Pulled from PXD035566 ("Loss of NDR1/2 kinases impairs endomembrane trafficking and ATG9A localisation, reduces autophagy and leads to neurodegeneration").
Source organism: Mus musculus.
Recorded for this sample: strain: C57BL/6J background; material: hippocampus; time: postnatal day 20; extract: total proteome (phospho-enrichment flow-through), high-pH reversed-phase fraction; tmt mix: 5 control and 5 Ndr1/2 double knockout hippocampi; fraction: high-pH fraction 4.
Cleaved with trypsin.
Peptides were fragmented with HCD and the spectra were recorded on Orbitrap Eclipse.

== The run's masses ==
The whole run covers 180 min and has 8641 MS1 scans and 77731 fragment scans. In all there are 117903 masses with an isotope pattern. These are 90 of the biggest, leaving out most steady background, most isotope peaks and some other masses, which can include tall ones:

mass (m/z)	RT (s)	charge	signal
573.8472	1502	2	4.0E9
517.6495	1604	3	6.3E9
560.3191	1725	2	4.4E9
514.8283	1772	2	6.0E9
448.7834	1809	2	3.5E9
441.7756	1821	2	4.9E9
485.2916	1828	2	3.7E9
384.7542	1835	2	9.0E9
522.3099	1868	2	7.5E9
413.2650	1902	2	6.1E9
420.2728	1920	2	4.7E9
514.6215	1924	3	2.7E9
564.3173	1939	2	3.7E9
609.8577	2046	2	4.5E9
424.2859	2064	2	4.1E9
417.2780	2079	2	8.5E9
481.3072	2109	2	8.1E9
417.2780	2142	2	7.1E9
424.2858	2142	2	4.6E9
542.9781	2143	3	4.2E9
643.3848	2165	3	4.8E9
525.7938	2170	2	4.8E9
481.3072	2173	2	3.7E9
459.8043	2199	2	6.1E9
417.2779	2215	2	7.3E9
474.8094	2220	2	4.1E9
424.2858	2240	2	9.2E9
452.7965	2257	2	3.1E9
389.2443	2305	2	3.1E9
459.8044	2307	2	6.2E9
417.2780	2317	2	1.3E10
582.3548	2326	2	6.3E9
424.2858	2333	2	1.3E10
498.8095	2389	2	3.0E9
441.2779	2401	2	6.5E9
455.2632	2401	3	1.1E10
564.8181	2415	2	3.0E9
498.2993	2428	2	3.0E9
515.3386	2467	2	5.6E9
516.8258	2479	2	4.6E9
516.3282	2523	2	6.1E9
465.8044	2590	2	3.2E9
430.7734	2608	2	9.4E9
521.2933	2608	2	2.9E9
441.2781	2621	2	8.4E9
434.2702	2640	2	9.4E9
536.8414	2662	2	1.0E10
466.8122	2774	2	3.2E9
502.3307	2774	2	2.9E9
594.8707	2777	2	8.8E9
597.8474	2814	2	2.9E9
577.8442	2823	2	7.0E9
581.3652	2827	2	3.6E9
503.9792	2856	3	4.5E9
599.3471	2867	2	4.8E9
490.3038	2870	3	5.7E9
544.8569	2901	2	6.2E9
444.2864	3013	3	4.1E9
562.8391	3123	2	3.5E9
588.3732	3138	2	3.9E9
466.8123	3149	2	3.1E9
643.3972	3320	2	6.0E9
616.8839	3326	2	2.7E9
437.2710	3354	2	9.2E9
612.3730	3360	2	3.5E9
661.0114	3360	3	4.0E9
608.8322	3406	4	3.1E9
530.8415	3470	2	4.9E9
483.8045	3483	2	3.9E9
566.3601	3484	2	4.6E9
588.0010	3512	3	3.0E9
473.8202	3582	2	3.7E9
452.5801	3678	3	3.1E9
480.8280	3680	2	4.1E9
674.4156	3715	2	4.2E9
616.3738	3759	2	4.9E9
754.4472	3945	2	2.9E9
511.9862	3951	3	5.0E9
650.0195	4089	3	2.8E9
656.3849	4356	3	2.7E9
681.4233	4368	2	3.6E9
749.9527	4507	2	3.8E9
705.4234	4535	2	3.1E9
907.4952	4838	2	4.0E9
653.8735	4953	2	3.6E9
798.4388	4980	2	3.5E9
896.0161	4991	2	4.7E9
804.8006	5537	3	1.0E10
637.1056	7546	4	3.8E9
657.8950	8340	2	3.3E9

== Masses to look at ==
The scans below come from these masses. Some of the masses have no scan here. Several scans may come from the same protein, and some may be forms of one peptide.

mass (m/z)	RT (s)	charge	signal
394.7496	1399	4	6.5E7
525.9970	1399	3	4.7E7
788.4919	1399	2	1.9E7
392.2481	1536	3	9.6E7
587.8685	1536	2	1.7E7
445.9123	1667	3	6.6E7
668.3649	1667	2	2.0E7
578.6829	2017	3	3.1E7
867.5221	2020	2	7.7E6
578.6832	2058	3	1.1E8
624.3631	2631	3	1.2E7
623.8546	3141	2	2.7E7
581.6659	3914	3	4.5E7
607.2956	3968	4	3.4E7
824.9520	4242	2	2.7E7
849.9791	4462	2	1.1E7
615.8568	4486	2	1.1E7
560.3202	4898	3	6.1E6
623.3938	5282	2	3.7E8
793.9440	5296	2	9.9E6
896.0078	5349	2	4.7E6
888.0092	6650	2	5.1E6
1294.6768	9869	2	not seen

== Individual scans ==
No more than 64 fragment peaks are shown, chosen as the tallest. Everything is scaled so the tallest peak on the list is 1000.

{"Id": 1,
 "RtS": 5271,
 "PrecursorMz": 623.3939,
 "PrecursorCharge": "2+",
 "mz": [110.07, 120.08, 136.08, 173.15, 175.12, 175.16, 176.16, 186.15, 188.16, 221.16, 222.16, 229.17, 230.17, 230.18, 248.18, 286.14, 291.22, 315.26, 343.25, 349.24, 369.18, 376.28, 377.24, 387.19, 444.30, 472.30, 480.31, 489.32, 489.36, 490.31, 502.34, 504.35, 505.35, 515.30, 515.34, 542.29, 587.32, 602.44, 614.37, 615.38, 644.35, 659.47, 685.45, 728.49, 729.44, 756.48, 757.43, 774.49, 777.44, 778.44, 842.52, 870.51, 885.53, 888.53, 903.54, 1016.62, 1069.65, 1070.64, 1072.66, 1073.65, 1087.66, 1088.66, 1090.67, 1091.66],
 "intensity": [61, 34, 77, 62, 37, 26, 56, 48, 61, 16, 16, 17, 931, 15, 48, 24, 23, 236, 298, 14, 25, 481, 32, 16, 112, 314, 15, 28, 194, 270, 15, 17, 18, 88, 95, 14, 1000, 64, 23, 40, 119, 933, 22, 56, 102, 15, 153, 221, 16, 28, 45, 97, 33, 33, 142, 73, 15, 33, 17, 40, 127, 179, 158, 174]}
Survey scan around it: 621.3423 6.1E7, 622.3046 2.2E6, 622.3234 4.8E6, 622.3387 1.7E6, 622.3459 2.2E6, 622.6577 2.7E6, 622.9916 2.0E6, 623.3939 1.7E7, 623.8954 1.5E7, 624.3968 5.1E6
Peaks accounted for:
- y1, 376.28
- y2, 489.36
- y4, 659.47
- y5, 774.49
- y6, 903.54
- b1, 343.25
- b2, 472.30
- b3, 587.32
- b5, 757.43
- b6, 870.51
- y5-H2O, 756.48
- y6-H2O, 885.53
- a1, 315.26
- a2, 444.30
- a5, 729.44
- a6, 842.52
- internal-DLG, 286.14
- whole tag, 230.17
Hits:
  (+229.16)-LEDLGLK(+229.16) - toss-up, 45%
  (+229.16)-LEDGLLK(+229.16) - toss-up, 45%
Source protein: Piezo-type mechanosensitive ion channel component 2 (Piezo2, Q8CD54), if the peptide is right

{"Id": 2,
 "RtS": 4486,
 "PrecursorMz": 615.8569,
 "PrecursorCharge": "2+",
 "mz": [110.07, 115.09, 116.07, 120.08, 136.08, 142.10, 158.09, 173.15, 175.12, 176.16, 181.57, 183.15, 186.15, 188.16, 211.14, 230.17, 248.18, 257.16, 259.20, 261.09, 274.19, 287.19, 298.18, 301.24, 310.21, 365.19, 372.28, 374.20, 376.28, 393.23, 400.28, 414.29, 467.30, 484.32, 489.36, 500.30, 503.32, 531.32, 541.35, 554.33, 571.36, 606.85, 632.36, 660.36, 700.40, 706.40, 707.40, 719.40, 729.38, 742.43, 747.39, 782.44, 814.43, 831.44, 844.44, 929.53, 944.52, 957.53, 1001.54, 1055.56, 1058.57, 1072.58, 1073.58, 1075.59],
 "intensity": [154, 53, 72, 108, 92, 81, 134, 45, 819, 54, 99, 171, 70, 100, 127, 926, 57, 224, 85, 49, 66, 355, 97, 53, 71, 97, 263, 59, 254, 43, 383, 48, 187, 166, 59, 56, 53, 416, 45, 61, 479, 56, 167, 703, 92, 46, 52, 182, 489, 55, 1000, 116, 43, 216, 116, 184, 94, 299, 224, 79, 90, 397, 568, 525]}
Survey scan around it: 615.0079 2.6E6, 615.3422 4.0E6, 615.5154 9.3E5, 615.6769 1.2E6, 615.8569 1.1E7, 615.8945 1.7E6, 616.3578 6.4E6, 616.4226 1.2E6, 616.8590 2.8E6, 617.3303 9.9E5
Peaks accounted for:
- y1, 175.12
- y2, 274.19
- y4, 484.32
- y5, 571.36
- y6, 700.40
- y7, 831.44
- y8, 944.52
- b1, 287.19
- b2, 400.28
- b3, 531.32
- b4, 660.36
- b5, 747.39
- b6, 844.44
- b7, 957.53
- y1-NH3, 158.09
- y2-NH3, 257.16
- y4-NH3, 467.30
- y5-NH3, 554.33
- b5-H2O, 729.38
- a1, 259.20
- a2, 372.28
- a3, 503.32
- a4, 632.36
- a5, 719.40
- a7, 929.53
- parent-H2O²⁺, 606.85
- internal-PI-CO, 183.15
- internal-PI, 211.14
- internal-ME, 261.09
- internal-SPI, 298.18
- internal-PIV, 310.21
- whole tag, 230.17
Hits:
  (+229.16)-GIMESPIVR - near certain, 99%
Source protein: MAGUK p55 subfamily member 2 (Mpp2, Q9WV34)

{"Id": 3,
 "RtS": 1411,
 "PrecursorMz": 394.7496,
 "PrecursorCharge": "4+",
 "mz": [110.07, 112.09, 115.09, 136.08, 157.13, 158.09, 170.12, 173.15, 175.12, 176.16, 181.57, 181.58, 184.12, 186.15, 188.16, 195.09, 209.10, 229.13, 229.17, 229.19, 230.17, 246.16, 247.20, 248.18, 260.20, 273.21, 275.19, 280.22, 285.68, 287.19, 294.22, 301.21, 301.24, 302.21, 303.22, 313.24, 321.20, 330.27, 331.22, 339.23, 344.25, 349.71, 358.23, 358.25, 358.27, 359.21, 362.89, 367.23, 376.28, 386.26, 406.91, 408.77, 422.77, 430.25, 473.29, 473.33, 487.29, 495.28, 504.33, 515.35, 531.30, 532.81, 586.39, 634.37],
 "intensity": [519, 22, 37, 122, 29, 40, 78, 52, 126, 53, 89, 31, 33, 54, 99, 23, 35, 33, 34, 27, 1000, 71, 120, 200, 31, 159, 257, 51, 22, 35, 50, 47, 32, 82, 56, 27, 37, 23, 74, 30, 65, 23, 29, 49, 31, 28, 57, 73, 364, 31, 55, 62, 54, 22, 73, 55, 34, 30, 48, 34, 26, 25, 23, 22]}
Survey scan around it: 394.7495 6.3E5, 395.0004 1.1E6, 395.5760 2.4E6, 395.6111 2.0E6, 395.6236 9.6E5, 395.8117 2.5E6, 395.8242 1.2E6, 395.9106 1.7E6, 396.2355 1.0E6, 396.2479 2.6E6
Peaks accounted for:
- y1, 376.28
- y3²⁺, 302.21
- y6²⁺, 495.28
- b1²⁺, 294.22
- b2²⁺, 358.25
- b3²⁺, 422.77
- b4²⁺, 487.29
- y1-H2O, 358.27
- y2-NH3, 515.35
- y3-NH3, 586.39
- imm. R-NH3, 112.09
- whole tag, 230.17
Hits:
  (+229.16)-K(+229.16)QEEARK(+229.16) - very likely, 90%
Source protein: Hepatocyte growth factor-regulated tyrosine kinase substrate (Hgs, Q99LI8)

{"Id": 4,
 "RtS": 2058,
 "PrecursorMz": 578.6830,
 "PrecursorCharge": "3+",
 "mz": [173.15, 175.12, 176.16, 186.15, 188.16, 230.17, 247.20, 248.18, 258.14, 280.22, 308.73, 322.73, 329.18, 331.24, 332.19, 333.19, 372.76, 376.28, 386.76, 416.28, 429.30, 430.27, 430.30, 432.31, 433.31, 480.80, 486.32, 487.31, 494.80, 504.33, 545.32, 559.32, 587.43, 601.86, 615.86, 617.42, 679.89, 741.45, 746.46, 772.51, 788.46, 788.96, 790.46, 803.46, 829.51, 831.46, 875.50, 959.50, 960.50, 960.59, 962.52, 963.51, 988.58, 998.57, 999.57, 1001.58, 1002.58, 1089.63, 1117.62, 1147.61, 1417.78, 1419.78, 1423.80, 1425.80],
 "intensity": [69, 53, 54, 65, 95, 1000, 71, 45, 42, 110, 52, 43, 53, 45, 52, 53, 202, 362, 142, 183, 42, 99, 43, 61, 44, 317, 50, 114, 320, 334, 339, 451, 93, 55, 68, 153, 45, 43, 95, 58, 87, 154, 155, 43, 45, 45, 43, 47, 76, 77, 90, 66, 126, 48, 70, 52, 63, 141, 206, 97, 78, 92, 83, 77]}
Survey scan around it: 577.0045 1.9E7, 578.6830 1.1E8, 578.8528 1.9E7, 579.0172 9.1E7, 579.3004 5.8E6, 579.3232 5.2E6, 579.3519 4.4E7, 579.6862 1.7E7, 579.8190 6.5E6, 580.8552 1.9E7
Peaks accounted for:
- y1, 376.28
- y2, 504.33
- y3, 617.42
- y4, 746.46
- y5, 875.50
- y8, 1147.61
- b1, 587.43
- b2²⁺, 322.73
- b3, 772.51
- b3²⁺, 386.76
- b4²⁺, 430.27
- b5, 988.58
- b5²⁺, 494.80
- b6, 1117.62
- b6²⁺, 559.32
- b7²⁺, 615.86
- b8²⁺, 679.89
- y2-H2O, 486.32
- y2-NH3, 487.31
- a5, 960.59
- a6, 1089.63
- whole tag, 230.17
Hits:
  (+229.16)-K(+229.16)GQSEEIQK(+229.16) - near certain, 99%
Source protein: Large ribosomal subunit protein eL24 (Rpl24, Q8BP67)

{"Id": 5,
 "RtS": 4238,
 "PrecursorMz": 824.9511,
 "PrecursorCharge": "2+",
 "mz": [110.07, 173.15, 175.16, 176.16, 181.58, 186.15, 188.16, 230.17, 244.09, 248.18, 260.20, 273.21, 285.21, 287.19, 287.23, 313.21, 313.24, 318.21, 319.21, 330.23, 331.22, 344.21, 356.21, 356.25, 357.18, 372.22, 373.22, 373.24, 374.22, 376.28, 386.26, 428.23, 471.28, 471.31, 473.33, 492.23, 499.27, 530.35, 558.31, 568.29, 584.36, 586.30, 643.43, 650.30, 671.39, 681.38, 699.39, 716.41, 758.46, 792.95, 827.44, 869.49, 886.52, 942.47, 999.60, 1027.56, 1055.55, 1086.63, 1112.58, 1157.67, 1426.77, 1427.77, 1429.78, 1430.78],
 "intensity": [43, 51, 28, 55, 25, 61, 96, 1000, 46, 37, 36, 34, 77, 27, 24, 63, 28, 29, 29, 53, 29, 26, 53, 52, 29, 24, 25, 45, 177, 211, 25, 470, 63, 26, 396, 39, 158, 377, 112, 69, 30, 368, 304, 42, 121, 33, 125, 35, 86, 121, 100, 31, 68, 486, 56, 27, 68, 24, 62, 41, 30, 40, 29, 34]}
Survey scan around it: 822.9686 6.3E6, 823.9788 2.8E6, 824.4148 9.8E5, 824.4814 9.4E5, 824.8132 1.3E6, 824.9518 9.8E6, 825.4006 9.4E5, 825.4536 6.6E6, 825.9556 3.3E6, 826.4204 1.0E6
Peaks accounted for:
- y1, 376.28
- y2, 473.33
- y3, 530.35
- y4, 643.43
- y5, 758.46
- y6, 886.52
- y7, 999.60
- y8, 1086.63
- y9, 1157.67
- b2, 492.23
- b4, 650.30
- y6-NH3, 869.49
- b2-CH4SO, 428.23
- b3-CH4SO, 499.27
- b4-CH4SO, 586.30
- b5-CH4SO, 699.39
- b6-CH4SO, 827.44
- b7-CH4SO, 942.47
- b8-CH4SO, 1055.55
- b9-CH4SO, 1112.58
- parent-CH4SO²⁺, 792.95
- internal-IQD, 357.18
- whole tag, 230.17
Hits:
  (+229.16)-M(+15.99)DASIQDLGPK(+229.16) - near certain, 99%
Source protein: TBC1 domain family member 24 (Tbc1d24, Q3UUG6)

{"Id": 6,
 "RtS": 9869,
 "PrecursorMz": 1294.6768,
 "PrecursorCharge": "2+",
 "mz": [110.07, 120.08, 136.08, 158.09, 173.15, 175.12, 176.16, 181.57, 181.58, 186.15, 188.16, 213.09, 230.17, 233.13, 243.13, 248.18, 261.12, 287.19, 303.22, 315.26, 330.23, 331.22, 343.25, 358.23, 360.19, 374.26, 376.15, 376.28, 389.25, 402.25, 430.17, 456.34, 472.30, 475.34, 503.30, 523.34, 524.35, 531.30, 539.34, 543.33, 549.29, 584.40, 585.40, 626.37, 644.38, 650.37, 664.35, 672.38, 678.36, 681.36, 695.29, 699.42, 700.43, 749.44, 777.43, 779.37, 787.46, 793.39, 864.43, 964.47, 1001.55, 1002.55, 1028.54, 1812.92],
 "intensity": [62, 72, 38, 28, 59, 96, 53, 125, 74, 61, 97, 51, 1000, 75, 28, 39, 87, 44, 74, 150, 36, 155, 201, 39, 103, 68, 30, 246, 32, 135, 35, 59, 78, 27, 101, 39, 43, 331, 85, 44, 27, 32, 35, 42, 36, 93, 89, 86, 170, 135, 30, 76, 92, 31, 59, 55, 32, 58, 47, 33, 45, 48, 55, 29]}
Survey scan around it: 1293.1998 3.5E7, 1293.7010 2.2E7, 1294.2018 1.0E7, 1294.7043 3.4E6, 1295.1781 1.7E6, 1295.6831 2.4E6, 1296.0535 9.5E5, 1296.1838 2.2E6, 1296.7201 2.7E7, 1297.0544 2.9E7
Peaks accounted for:
- y1, 175.12
- y3, 389.25
- y5, 681.36
- y8, 964.47
- b1, 331.22
- b2, 402.25
- b3, 531.30
- b4, 678.36
- b5, 777.43
- y1-NH3, 158.09
- a1, 303.22
- a2, 374.26
- a3, 503.30
- a4, 650.37
- a5, 749.44
- internal-VPY, 360.19
- internal-PDY, 376.15
- imm. F, 120.08
- imm. Y, 136.08
- whole tag, 230.17
Hits:
  (+229.16)-TAEFVPYVVFIEAPDYETLR - very likely, 90%
Source protein: MAGUK p55 subfamily member 2 (Mpp2, Q9WV34)
Probable second peptide in the scan: (+229.16)-TAFDEAIAELDTLSEESYK(+229.16) (2+), giving y1 376.28, y2 539.34, y3 626.37, b4 664.35, b5 793.39, b6 864.43

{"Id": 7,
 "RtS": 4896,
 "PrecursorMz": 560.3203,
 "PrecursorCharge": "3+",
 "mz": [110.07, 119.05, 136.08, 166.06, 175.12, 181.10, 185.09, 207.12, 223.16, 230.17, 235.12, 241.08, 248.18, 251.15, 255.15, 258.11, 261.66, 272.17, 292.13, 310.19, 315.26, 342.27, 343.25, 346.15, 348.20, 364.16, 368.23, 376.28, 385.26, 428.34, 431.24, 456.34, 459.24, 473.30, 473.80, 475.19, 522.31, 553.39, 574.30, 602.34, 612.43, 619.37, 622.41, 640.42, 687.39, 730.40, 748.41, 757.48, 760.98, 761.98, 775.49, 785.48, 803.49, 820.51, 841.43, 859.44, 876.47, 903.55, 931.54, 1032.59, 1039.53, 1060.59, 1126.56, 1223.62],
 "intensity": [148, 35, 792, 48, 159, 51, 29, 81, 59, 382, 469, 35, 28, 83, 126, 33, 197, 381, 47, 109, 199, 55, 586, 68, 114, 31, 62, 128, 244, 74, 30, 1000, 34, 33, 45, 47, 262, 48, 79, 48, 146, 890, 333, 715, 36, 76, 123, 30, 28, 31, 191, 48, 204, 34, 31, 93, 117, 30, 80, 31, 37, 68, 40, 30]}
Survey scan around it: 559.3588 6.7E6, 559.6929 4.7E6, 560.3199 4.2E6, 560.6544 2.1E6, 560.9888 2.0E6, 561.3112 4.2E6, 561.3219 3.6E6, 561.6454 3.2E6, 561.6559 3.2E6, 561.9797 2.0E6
Peaks accounted for:
- y1, 175.12
- y2, 272.17
- y3, 385.26
- y4, 522.31
- y4²⁺, 261.66
- y5, 619.37
- y5²⁺, 310.19
- y6, 748.41
- y7, 876.47
- y8, 1039.53
- y9, 1126.56
- y10, 1223.62
- b1, 343.25
- b2, 456.34
- b3, 553.39
- b4, 640.42
- b5, 803.49
- b6, 931.54
- b7, 1060.59
- y2-NH3, 255.15
- y3-NH3, 368.23
- y5-NH3, 602.34
- y6-H2O, 730.40
- y7-NH3, 859.44
- b4-H2O, 622.41
- b5-H2O, 785.48
- a1, 315.26
- a2, 428.34
- a4, 612.43
- a5, 775.49
- a6, 903.55
- a7, 1032.59
- internal-PS, 185.09
- internal-PH-CO, 207.12
- internal-HL-CO, 223.16
- internal-PH, 235.12
- internal-HL, 251.15
- internal-QE, 258.11
- internal-YQ, 292.13
- internal-EPH-H2O, 346.15
- internal-PHL, 348.20
- internal-EPH, 364.16
- imm. H, 110.07
- imm. Y, 136.08
- whole tag, 230.17
Hits:
  (+229.16)-ILPSYQEPHLPR - near certain, 99%
Source protein: MAGUK p55 subfamily member 2 (Mpp2, Q9WV34)

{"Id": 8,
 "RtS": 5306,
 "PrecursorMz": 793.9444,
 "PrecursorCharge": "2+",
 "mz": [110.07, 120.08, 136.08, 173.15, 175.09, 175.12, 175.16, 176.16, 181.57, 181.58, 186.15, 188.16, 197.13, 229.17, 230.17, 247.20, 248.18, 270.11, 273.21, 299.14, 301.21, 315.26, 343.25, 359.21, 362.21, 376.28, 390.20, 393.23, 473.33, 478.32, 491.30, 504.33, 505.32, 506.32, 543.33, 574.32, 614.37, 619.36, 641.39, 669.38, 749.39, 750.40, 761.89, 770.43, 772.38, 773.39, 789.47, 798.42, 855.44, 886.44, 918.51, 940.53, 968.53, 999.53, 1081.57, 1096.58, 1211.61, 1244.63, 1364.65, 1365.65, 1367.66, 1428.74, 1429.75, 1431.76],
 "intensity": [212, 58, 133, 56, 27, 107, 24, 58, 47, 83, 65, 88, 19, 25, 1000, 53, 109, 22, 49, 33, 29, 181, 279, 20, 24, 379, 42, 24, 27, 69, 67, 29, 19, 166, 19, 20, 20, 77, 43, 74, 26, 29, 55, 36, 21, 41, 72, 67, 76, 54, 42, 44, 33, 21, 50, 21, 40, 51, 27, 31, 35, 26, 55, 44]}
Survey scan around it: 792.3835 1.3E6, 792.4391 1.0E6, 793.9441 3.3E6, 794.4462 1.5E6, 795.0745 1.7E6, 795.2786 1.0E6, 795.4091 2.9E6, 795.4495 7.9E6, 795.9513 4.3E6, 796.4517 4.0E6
Peaks accounted for:
- y1, 376.28
- y2, 491.30
- y3, 619.36
- y5, 789.47
- y6, 918.51
- y7, 1081.57
- y8, 1244.63
- b1, 343.25
- b2, 506.32
- b3, 669.38
- b4, 798.42
- b5, 855.44
- b6, 968.53
- b7, 1096.58
- b8, 1211.61
- a1, 315.26
- a2, 478.32
- a3, 641.39
- a4, 770.43
- a6, 940.53
- imm. Y, 136.08
- whole tag, 230.17
Hits:
  (+229.16)-LYYEGLQDK(+229.16) - near certain, 99%
Source protein: Hepatocyte growth factor-regulated tyrosine kinase substrate (Hgs, Q99LI8)

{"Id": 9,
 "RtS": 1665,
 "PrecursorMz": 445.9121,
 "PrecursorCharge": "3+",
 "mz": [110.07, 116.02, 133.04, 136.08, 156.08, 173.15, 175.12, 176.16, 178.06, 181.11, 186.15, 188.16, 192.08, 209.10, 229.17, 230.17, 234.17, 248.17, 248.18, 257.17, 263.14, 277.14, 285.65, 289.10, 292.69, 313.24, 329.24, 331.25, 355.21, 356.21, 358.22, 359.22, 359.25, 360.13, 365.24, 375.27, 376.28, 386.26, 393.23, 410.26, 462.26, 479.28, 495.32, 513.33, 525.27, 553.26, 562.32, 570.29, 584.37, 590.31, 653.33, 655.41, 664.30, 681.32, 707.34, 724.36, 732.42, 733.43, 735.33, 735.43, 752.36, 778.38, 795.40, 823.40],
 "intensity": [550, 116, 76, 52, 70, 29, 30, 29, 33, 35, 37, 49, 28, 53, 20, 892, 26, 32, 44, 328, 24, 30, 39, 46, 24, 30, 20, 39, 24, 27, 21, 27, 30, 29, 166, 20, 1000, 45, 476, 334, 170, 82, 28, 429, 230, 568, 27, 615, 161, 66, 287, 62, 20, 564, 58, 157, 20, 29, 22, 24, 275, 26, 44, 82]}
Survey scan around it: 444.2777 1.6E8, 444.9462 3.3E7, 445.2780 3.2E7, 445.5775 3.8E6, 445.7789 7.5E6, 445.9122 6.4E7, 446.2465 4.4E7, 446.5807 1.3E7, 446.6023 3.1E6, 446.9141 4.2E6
Peaks accounted for:
- y1, 376.28
- y2, 513.33
- y2²⁺, 257.17
- y3, 584.37
- y3²⁺, 292.69
- y4, 655.41
- b1, 393.23
- b2, 553.26
- b3, 681.32
- b4, 752.36
- b5, 823.40
- y1-NH3, 359.25
- y2-H2O, 495.32
- b3-NH3, 664.30
- b4-NH3, 735.33
- a1, 365.24
- a2, 525.27
- a3, 653.33
- a4, 724.36
- a5, 795.40
- internal-AH-CO, 181.11
- internal-AH, 209.10
- internal-C(+57.02)Q, 289.10
- internal-C(+57.02)QA, 360.13
- imm. H, 110.07
- imm. C(cam), 133.04
- imm. Y, 136.08
- whole tag, 230.17
Hits:
  (+229.16)-YC(+57.02)QAAHK(+229.16) - near certain, 99%
Source protein: TBC1 domain family member 24 (Tbc1d24, Q3UUG6)

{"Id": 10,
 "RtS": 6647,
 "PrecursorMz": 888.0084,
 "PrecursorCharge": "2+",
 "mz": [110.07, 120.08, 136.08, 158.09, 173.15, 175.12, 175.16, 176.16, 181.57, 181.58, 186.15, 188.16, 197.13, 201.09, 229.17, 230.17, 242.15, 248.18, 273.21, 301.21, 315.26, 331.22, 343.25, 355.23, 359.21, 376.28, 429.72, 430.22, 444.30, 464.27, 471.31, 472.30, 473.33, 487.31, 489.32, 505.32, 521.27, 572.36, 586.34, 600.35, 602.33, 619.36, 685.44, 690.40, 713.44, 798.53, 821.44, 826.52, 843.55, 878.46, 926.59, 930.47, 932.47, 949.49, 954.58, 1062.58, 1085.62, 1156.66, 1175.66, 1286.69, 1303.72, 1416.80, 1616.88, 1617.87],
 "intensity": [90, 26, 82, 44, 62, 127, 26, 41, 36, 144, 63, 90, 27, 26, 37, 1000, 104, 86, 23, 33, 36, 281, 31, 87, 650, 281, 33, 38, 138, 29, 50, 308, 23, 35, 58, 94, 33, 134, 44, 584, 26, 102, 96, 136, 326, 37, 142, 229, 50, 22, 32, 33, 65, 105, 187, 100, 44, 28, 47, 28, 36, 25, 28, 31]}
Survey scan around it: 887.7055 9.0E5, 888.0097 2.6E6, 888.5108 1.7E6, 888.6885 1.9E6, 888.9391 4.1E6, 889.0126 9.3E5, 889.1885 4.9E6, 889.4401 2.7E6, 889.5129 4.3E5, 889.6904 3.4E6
Peaks accounted for:
- y1, 376.28
- y2, 505.32
- y3, 619.36
- y4, 690.40
- y5, 821.44
- y6, 949.49
- y7, 1062.58
- y8, 1175.66
- y9, 1303.72
- y10, 1416.80
- b1, 359.21
- b2, 472.30
- b3, 600.35
- b4, 713.44
- b5, 826.52
- b6, 954.58
- b7, 1085.62
- b8, 1156.66
- y2-H2O, 487.31
- y3-NH3, 602.33
- y6-NH3, 932.47
- y9-NH3, 1286.69
- a1, 331.22
- a2, 444.30
- a3, 572.36
- a4, 685.44
- a5, 798.53
- a6, 926.59
- internal-IQ, 242.15
- internal-IQL, 355.23
- whole tag, 230.17
Hits:
  (+229.16)-EIQLLQMANEK(+229.16) - near certain, 99%
Source protein: TBC1 domain family member 24 (Tbc1d24, Q3UUG6)

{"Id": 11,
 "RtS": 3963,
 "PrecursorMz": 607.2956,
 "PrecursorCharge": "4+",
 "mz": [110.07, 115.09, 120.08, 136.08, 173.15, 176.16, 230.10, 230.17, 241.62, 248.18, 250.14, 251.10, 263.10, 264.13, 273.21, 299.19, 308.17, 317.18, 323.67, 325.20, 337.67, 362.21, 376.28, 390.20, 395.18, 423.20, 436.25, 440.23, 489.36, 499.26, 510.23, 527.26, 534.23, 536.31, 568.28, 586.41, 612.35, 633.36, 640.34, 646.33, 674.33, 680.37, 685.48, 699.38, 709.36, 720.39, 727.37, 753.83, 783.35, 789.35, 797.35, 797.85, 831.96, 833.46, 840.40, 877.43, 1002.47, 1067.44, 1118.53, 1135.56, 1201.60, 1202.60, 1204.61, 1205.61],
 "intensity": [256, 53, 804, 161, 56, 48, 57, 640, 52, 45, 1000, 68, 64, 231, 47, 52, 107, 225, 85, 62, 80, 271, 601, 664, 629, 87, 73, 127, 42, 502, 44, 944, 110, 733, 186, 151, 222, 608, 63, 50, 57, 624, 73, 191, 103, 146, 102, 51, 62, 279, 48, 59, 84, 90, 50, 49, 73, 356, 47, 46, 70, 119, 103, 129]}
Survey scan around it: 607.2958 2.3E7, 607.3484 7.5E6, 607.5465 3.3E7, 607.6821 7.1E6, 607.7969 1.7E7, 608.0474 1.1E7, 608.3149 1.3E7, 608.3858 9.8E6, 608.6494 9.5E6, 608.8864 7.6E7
Peaks accounted for:
- y1, 376.28
- y2, 536.31
- y3, 633.36
- y3²⁺, 317.18
- y4, 720.39
- y10²⁺, 680.37
- b1, 390.20
- b2, 527.26
- b2²⁺, 264.13
- b3, 674.33
- b3²⁺, 337.67
- b4, 789.35
- b4²⁺, 395.18
- b6, 1067.44
- b6²⁺, 534.23
- b10²⁺, 753.83
- b11²⁺, 797.35
- a1, 362.21
- a2, 499.26
- a3, 646.33
- internal-FD, 263.10
- internal-PAR, 325.20
- internal-DPAR, 440.23
- internal-PARDSL, 640.34
- imm. H, 110.07
- imm. F, 120.08
- imm. Y, 136.08
- whole tag, 230.17
- b11²⁺ isotope, 797.85
Hits:
  (+229.16)-C(+57.02)HFDYDPARDSLSPC(+57.02)K(+229.16) - near certain, 99%
Source protein: MAGUK p55 subfamily member 2 (Mpp2, Q9WV34)

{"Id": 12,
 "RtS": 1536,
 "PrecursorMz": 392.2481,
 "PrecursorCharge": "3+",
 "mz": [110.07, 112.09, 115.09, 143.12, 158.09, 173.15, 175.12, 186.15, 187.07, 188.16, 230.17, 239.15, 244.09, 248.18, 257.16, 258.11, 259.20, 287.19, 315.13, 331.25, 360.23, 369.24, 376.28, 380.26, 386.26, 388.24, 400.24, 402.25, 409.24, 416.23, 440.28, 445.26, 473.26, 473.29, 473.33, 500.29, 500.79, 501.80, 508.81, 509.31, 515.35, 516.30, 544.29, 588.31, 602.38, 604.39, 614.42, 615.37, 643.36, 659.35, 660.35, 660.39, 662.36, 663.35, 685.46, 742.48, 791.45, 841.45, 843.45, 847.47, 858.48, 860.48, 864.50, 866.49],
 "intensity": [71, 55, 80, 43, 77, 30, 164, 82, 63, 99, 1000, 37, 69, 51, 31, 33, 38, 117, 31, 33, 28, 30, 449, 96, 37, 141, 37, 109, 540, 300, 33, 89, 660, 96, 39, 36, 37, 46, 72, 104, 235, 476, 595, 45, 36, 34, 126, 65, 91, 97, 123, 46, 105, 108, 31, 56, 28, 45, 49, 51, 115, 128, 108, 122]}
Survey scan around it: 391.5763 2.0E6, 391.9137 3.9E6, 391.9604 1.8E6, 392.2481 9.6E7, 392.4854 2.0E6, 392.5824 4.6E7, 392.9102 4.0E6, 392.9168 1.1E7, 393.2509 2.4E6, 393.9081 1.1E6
Peaks accounted for:
- y1, 376.28
- y5²⁺, 380.26
- b1, 287.19
- b2, 416.23
- b3, 473.26
- b4, 544.29
- b5, 643.36
- b6²⁺, 400.24
- y2-NH3, 515.35
- y3-NH3, 614.42
- y4-NH3, 685.46
- y5-NH3, 742.48
- a1, 259.20
- a2, 388.24
- a3, 445.26
- a4, 516.30
- a5, 615.37
- internal-EGA, 258.11
- imm. R-NH3, 112.09
- whole tag, 230.17
Hits:
  (+229.16)-GEGAVRK(+229.16) - near certain, 99%
Source protein: TBC1 domain family member 24 (Tbc1d24, Q3UUG6)

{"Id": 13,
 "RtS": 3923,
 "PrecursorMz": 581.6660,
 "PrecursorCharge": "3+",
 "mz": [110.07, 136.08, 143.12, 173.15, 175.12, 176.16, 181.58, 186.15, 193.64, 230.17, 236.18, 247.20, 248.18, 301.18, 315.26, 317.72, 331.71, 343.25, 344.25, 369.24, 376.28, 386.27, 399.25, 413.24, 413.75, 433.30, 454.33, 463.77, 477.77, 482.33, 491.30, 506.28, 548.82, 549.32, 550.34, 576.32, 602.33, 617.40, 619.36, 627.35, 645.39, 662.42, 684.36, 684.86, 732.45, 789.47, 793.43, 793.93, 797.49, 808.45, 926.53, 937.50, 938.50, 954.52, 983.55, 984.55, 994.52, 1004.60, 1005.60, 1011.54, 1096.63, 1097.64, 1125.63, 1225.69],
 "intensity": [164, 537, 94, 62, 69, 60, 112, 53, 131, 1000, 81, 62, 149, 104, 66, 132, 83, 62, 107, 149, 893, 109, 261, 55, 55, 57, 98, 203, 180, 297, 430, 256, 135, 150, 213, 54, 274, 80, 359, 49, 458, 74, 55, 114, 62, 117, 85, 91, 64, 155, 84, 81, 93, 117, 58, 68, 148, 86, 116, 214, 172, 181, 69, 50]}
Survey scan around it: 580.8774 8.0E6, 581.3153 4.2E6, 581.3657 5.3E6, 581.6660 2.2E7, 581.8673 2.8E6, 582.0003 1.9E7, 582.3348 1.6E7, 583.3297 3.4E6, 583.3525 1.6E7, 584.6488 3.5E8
Against scan 8, the neutral mass is about 156.10 Da heavier. Shared peaks include scan 8's y1, y2, y3 and y5. Moved by the same mass: that scan's b2 to 662.42 (b3 here), b4 to 954.52 (b5 here), b5 to 1011.54 (b6 here).
Peaks accounted for:
- y1, 376.28
- y2, 491.30
- y3, 619.36
- y4, 732.45
- y5, 789.47
- b1, 386.27
- b1²⁺, 193.64
- b3, 662.42
- b3²⁺, 331.71
- b4²⁺, 413.24
- b5, 954.52
- b5²⁺, 477.77
- b6, 1011.54
- b6²⁺, 506.28
- b9²⁺, 684.36
- y3-NH3, 602.33
- y3-H2O²⁺, 301.18
- b2-NH3, 482.33
- b3-NH3, 645.39
- b4-NH3, 808.45
- b5-NH3, 937.50
- b6-NH3, 994.52
- a5, 926.53
- a6, 983.55
- imm. Y, 136.08
- whole tag, 230.17
- b4²⁺ isotope, 413.75
- b5-NH3 isotope, 938.50
- a6 isotope, 984.55
Hits:
  (+229.16)-RLYYEGLQDK(+229.16) - near certain, 99%
Source protein: Hepatocyte growth factor-regulated tyrosine kinase substrate (Hgs, Q99LI8)

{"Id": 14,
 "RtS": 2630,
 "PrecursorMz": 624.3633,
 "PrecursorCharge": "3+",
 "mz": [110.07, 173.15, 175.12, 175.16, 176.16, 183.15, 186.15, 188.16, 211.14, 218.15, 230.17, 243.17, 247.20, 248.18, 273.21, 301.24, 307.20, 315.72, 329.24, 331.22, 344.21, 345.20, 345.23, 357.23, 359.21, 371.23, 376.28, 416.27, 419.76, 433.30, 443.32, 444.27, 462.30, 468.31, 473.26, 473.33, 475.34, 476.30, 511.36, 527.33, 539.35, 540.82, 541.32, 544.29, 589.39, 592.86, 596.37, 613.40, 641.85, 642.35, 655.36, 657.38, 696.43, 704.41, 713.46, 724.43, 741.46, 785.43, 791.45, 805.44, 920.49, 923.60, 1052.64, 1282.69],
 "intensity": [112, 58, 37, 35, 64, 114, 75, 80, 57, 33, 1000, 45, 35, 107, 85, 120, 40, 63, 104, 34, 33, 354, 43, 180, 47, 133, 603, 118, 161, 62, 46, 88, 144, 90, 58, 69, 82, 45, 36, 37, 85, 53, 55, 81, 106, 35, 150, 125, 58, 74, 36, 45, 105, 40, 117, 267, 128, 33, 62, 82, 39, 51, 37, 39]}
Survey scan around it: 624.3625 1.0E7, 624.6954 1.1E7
Peaks accounted for:
- y1, 376.28
- y2, 475.34
- y3, 589.39
- y4, 704.41
- y5, 791.45
- y6, 920.49
- b1, 329.24
- b2²⁺, 243.17
- b4, 613.40
- b4²⁺, 307.20
- b5, 741.46
- b5²⁺, 371.23
- b6²⁺, 419.76
- b7²⁺, 476.30
- b8²⁺, 540.82
- b10, 1282.69
- b10²⁺, 641.85
- b2-NH3, 468.31
- b3-NH3, 539.35
- b4-NH3, 596.37
- b5-NH3, 724.43
- a1, 301.24
- a5, 713.46
- whole tag, 230.17
- b8²⁺ isotope, 541.32
- b10²⁺ isotope, 642.35
Hits:
  (+229.16)-VRAGQPLESDNVK(+229.16) - near certain, 99%
Source protein: TBC1 domain family member 24 (Tbc1d24, Q3UUG6)

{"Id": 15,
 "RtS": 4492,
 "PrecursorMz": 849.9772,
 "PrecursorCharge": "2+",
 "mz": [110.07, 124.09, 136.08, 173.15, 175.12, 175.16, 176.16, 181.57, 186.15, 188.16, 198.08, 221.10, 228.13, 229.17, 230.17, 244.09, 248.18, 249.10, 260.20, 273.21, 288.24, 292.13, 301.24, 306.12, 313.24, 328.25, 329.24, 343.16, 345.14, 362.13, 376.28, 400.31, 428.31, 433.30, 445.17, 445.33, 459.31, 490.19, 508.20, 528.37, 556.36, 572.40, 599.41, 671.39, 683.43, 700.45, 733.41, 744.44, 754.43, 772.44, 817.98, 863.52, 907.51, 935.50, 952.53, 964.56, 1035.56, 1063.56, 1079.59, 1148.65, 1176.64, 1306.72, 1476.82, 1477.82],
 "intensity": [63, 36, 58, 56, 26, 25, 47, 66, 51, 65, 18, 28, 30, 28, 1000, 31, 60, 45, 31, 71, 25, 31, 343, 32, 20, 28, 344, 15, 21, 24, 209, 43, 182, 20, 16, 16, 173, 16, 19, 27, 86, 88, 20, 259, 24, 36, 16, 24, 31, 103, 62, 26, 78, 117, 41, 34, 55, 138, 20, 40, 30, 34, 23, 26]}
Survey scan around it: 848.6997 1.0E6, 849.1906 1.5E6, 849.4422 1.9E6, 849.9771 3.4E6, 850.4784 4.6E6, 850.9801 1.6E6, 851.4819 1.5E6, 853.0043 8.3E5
Peaks accounted for:
- y1, 376.28
- b1, 329.24
- b2, 428.31
- b3, 556.36
- b4, 671.39
- b5, 772.44
- b6, 935.50
- b7, 1063.56
- b8, 1176.64
- y2-CH4SO, 459.31
- y3-CH4SO, 572.40
- y4-CH4SO, 700.45
- y5-CH4SO, 863.52
- y6-CH4SO, 964.56
- y7-CH4SO, 1079.59
- y9-CH4SO, 1306.72
- b5-H2O, 754.43
- a1, 301.24
- a2, 400.31
- a3, 528.37
- a5, 744.44
- a6, 907.51
- a7, 1035.56
- a8, 1148.65
- parent-CH4SO²⁺, 817.98
- internal-VQ, 228.13
- internal-QD, 244.09
- internal-YQ, 292.13
- internal-VQD, 343.16
- internal-QDT, 345.14
- internal-QDTY, 508.20
- imm. Y, 136.08
- whole tag, 230.17
Hits:
  (+229.16)-VVQDTYQIM(+15.99)K(+229.16) - near certain, 99%
Source protein: Hepatocyte growth factor-regulated tyrosine kinase substrate (Hgs, Q99LI8)

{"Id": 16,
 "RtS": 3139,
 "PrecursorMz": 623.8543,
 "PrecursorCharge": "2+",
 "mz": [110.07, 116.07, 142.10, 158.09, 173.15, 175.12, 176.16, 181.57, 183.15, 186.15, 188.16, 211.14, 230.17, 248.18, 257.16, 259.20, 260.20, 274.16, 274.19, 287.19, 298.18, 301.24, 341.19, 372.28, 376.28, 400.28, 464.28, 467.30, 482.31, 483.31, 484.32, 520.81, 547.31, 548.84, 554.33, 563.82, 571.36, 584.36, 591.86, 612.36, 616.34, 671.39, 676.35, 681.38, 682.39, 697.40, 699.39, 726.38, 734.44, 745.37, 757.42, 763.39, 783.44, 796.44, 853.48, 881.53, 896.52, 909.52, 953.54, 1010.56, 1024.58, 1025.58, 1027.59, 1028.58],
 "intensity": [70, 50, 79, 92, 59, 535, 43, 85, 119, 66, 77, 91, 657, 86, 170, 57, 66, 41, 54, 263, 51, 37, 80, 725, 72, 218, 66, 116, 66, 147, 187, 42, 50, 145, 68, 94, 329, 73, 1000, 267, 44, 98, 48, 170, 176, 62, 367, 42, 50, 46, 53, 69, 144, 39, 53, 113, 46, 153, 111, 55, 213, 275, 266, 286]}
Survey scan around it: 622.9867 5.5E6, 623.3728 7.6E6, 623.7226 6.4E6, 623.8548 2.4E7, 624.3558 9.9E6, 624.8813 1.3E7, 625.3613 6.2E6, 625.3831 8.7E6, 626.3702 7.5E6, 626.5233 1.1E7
Compared with scan 2, the neutral mass is about 15.99 Da heavier. Shared peaks include scan 2's b1, b2, y1, y2, y4 and y5. Moved by the same mass: scan 2's b3 to 547.31, b4 to 676.35, b5 to 763.39.
Peaks accounted for:
- y1, 175.12
- y2, 274.19
- y4, 484.32
- y5, 571.36
- b1, 287.19
- b2, 400.28
- b3, 547.31
- b4, 676.35
- b5, 763.39
- y1-NH3, 158.09
- y2-NH3, 257.16
- y4-NH3, 467.30
- y5-NH3, 554.33
- y6-H2O, 682.39
- y7-CH4SO, 783.44
- y8-CH4SO, 896.52
- b3-CH4SO, 483.31
- b4-CH4SO, 612.36
- b5-CH4SO, 699.39
- b5-H2O, 745.37
- b6-CH4SO, 796.44
- b7-CH4SO, 909.52
- a1, 259.20
- a2, 372.28
- parent-CH4SO²⁺, 591.86
- internal-SPI, 298.18
- whole tag, 230.17
Hits:
  (+229.16)-GIM(+15.99)ESPIVR - near certain, 99%
Source protein: MAGUK p55 subfamily member 2 (Mpp2, Q9WV34)

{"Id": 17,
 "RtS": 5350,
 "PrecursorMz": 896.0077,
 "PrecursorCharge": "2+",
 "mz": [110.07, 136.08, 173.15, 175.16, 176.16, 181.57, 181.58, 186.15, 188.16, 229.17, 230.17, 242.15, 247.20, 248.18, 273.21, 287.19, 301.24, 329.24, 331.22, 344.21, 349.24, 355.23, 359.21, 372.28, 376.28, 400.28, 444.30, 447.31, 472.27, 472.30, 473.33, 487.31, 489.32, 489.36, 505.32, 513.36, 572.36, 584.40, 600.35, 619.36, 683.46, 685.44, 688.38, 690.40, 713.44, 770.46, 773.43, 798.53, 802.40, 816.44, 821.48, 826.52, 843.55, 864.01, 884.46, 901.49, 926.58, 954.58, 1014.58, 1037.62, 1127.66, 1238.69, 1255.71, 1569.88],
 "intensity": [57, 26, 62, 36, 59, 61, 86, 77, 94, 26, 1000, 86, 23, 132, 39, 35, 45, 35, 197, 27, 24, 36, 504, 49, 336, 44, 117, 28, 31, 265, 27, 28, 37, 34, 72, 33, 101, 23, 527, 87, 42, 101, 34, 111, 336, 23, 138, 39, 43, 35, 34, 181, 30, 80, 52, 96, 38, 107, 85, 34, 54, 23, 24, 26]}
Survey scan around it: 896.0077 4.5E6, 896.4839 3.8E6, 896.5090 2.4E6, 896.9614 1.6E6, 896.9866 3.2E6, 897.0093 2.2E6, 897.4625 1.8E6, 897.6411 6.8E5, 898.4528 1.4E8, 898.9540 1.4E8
Relative to scan 10, this peptide measures about 16.00 Da heavier. The peaks in common include that scan's b3, b4, b5, b6, y1, y2, y3 and y4.
Peaks accounted for:
- y1, 376.28
- y2, 505.32
- y3, 619.36
- y4, 690.40
- b1, 359.21
- b2, 472.30
- b3, 600.35
- b4, 713.44
- b5, 826.52
- b6, 954.58
- y2-H2O, 487.31
- y5-CH4SO, 773.43
- y6-CH4SO, 901.49
- y7-CH4SO, 1014.58
- y8-CH4SO, 1127.66
- y9-CH4SO, 1255.71
- b7-CH4SO, 1037.62
- a1, 331.22
- a2, 444.30
- a3, 572.36
- a4, 685.44
- a5, 798.53
- a6, 926.58
- parent-CH4SO²⁺, 864.01
- internal-IQ, 242.15
- internal-IQL, 355.23
- whole tag, 230.17
Hits:
  (+229.16)-EIQLLQM(+15.99)ANEK(+229.16) - near certain, 99%
Source protein: TBC1 domain family member 24 (Tbc1d24, Q3UUG6)

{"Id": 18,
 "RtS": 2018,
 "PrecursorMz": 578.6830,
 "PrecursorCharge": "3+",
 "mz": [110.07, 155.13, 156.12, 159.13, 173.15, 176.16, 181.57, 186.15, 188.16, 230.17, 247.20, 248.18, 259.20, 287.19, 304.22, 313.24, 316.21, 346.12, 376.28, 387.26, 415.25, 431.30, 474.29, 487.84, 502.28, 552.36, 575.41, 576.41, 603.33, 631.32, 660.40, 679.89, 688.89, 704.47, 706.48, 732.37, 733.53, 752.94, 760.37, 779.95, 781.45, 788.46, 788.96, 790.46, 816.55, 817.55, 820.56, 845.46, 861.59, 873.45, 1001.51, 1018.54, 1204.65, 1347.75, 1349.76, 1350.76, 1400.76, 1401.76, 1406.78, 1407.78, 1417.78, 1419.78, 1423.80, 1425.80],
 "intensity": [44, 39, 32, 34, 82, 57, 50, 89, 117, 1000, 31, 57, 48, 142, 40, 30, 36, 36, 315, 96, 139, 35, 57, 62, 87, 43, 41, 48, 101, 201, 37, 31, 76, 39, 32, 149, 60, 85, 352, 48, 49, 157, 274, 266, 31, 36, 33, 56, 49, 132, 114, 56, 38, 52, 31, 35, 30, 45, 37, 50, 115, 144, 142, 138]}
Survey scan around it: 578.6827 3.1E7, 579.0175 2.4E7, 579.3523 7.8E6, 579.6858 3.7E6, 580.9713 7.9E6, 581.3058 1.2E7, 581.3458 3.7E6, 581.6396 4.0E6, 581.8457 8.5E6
Peaks accounted for:
- y1, 376.28
- y2, 733.53
- y3, 861.59
- y3²⁺, 431.30
- y4²⁺, 487.84
- y5²⁺, 552.36
- y7²⁺, 660.40
- b1, 287.19
- b2, 415.25
- b3, 502.28
- b4, 631.32
- b5, 760.37
- b6, 873.45
- b7, 1001.51
- b8²⁺, 679.89
- a1, 259.20
- a2, 387.26
- a3, 474.29
- a4, 603.33
- a5, 732.37
- a6, 845.46
- internal-SEE, 346.12
- whole tag, 230.17
Hits:
  (+229.16)-GQSEEIQK(+229.16)K(+229.16) - near certain, 99%
Source protein: Large ribosomal subunit protein eL24 (Rpl24, Q8BP67)

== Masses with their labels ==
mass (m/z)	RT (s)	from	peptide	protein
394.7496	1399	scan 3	(+229.16)-K(+229.16)QEEARK(+229.16)	Hgs
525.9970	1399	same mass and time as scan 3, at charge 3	(+229.16)-K(+229.16)QEEARK(+229.16)	Hgs
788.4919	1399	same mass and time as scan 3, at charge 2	(+229.16)-K(+229.16)QEEARK(+229.16)	Hgs
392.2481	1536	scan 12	(+229.16)-GEGAVRK(+229.16)	Tbc1d24
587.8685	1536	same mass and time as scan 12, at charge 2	(+229.16)-GEGAVRK(+229.16)	Tbc1d24
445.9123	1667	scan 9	(+229.16)-YC(+57.02)QAAHK(+229.16)	Tbc1d24
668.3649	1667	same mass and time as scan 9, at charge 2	(+229.16)-YC(+57.02)QAAHK(+229.16)	Tbc1d24
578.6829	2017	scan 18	(+229.16)-GQSEEIQK(+229.16)K(+229.16)	Rpl24
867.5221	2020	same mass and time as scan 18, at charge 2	(+229.16)-GQSEEIQK(+229.16)K(+229.16)	Rpl24
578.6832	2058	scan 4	(+229.16)-K(+229.16)GQSEEIQK(+229.16)	Rpl24
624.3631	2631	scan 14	(+229.16)-VRAGQPLESDNVK(+229.16)	Tbc1d24
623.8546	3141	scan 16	(+229.16)-GIM(+15.99)ESPIVR	Mpp2
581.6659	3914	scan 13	(+229.16)-RLYYEGLQDK(+229.16)	Hgs
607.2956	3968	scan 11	(+229.16)-C(+57.02)HFDYDPARDSLSPC(+57.02)K(+229.16)	Mpp2
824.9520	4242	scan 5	(+229.16)-M(+15.99)DASIQDLGPK(+229.16)	Tbc1d24
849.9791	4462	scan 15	(+229.16)-VVQDTYQIM(+15.99)K(+229.16)	Hgs
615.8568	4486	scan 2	(+229.16)-GIMESPIVR	Mpp2
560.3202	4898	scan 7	(+229.16)-ILPSYQEPHLPR	Mpp2
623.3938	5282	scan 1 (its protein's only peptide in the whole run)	(+229.16)-LEDLGLK(+229.16) (only a guess)	Piezo2, if the peptide is right (rests on one peptide)
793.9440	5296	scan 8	(+229.16)-LYYEGLQDK(+229.16)	Hgs
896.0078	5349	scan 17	(+229.16)-EIQLLQM(+15.99)ANEK(+229.16)	Tbc1d24
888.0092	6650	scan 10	(+229.16)-EIQLLQMANEK(+229.16)	Tbc1d24
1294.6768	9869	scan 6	(+229.16)-TAEFVPYVVFIEAPDYETLR	Mpp2

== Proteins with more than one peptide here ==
- Scans 2, 6, 7, 11 and 16: 4 peptides of MAGUK p55 subfamily member 2 (Mpp2, Q9WV34). These scans cover residues 38-46, 215-226, 232-247 and 458-477 of its 552 residues.
- Scans 3, 8, 13 and 15: 4 peptides of Hepatocyte growth factor-regulated tyrosine kinase substrate (Hgs, Q99LI8). These scans cover residues 127-136, 338-344 and 462-471 of its 775 residues.
- Scans 4 and 18: 2 peptides of Large ribosomal subunit protein eL24 (Rpl24, Q8BP67). These scans cover residues 61-70 of its 157 residues.
- Scans 5, 9, 10, 12, 14 and 17: 5 peptides of TBC1 domain family member 24 (Tbc1d24, Q3UUG6). These scans cover residues 15-25, 110-116, 190-196, 254-266 and 299-309 of its 561 residues.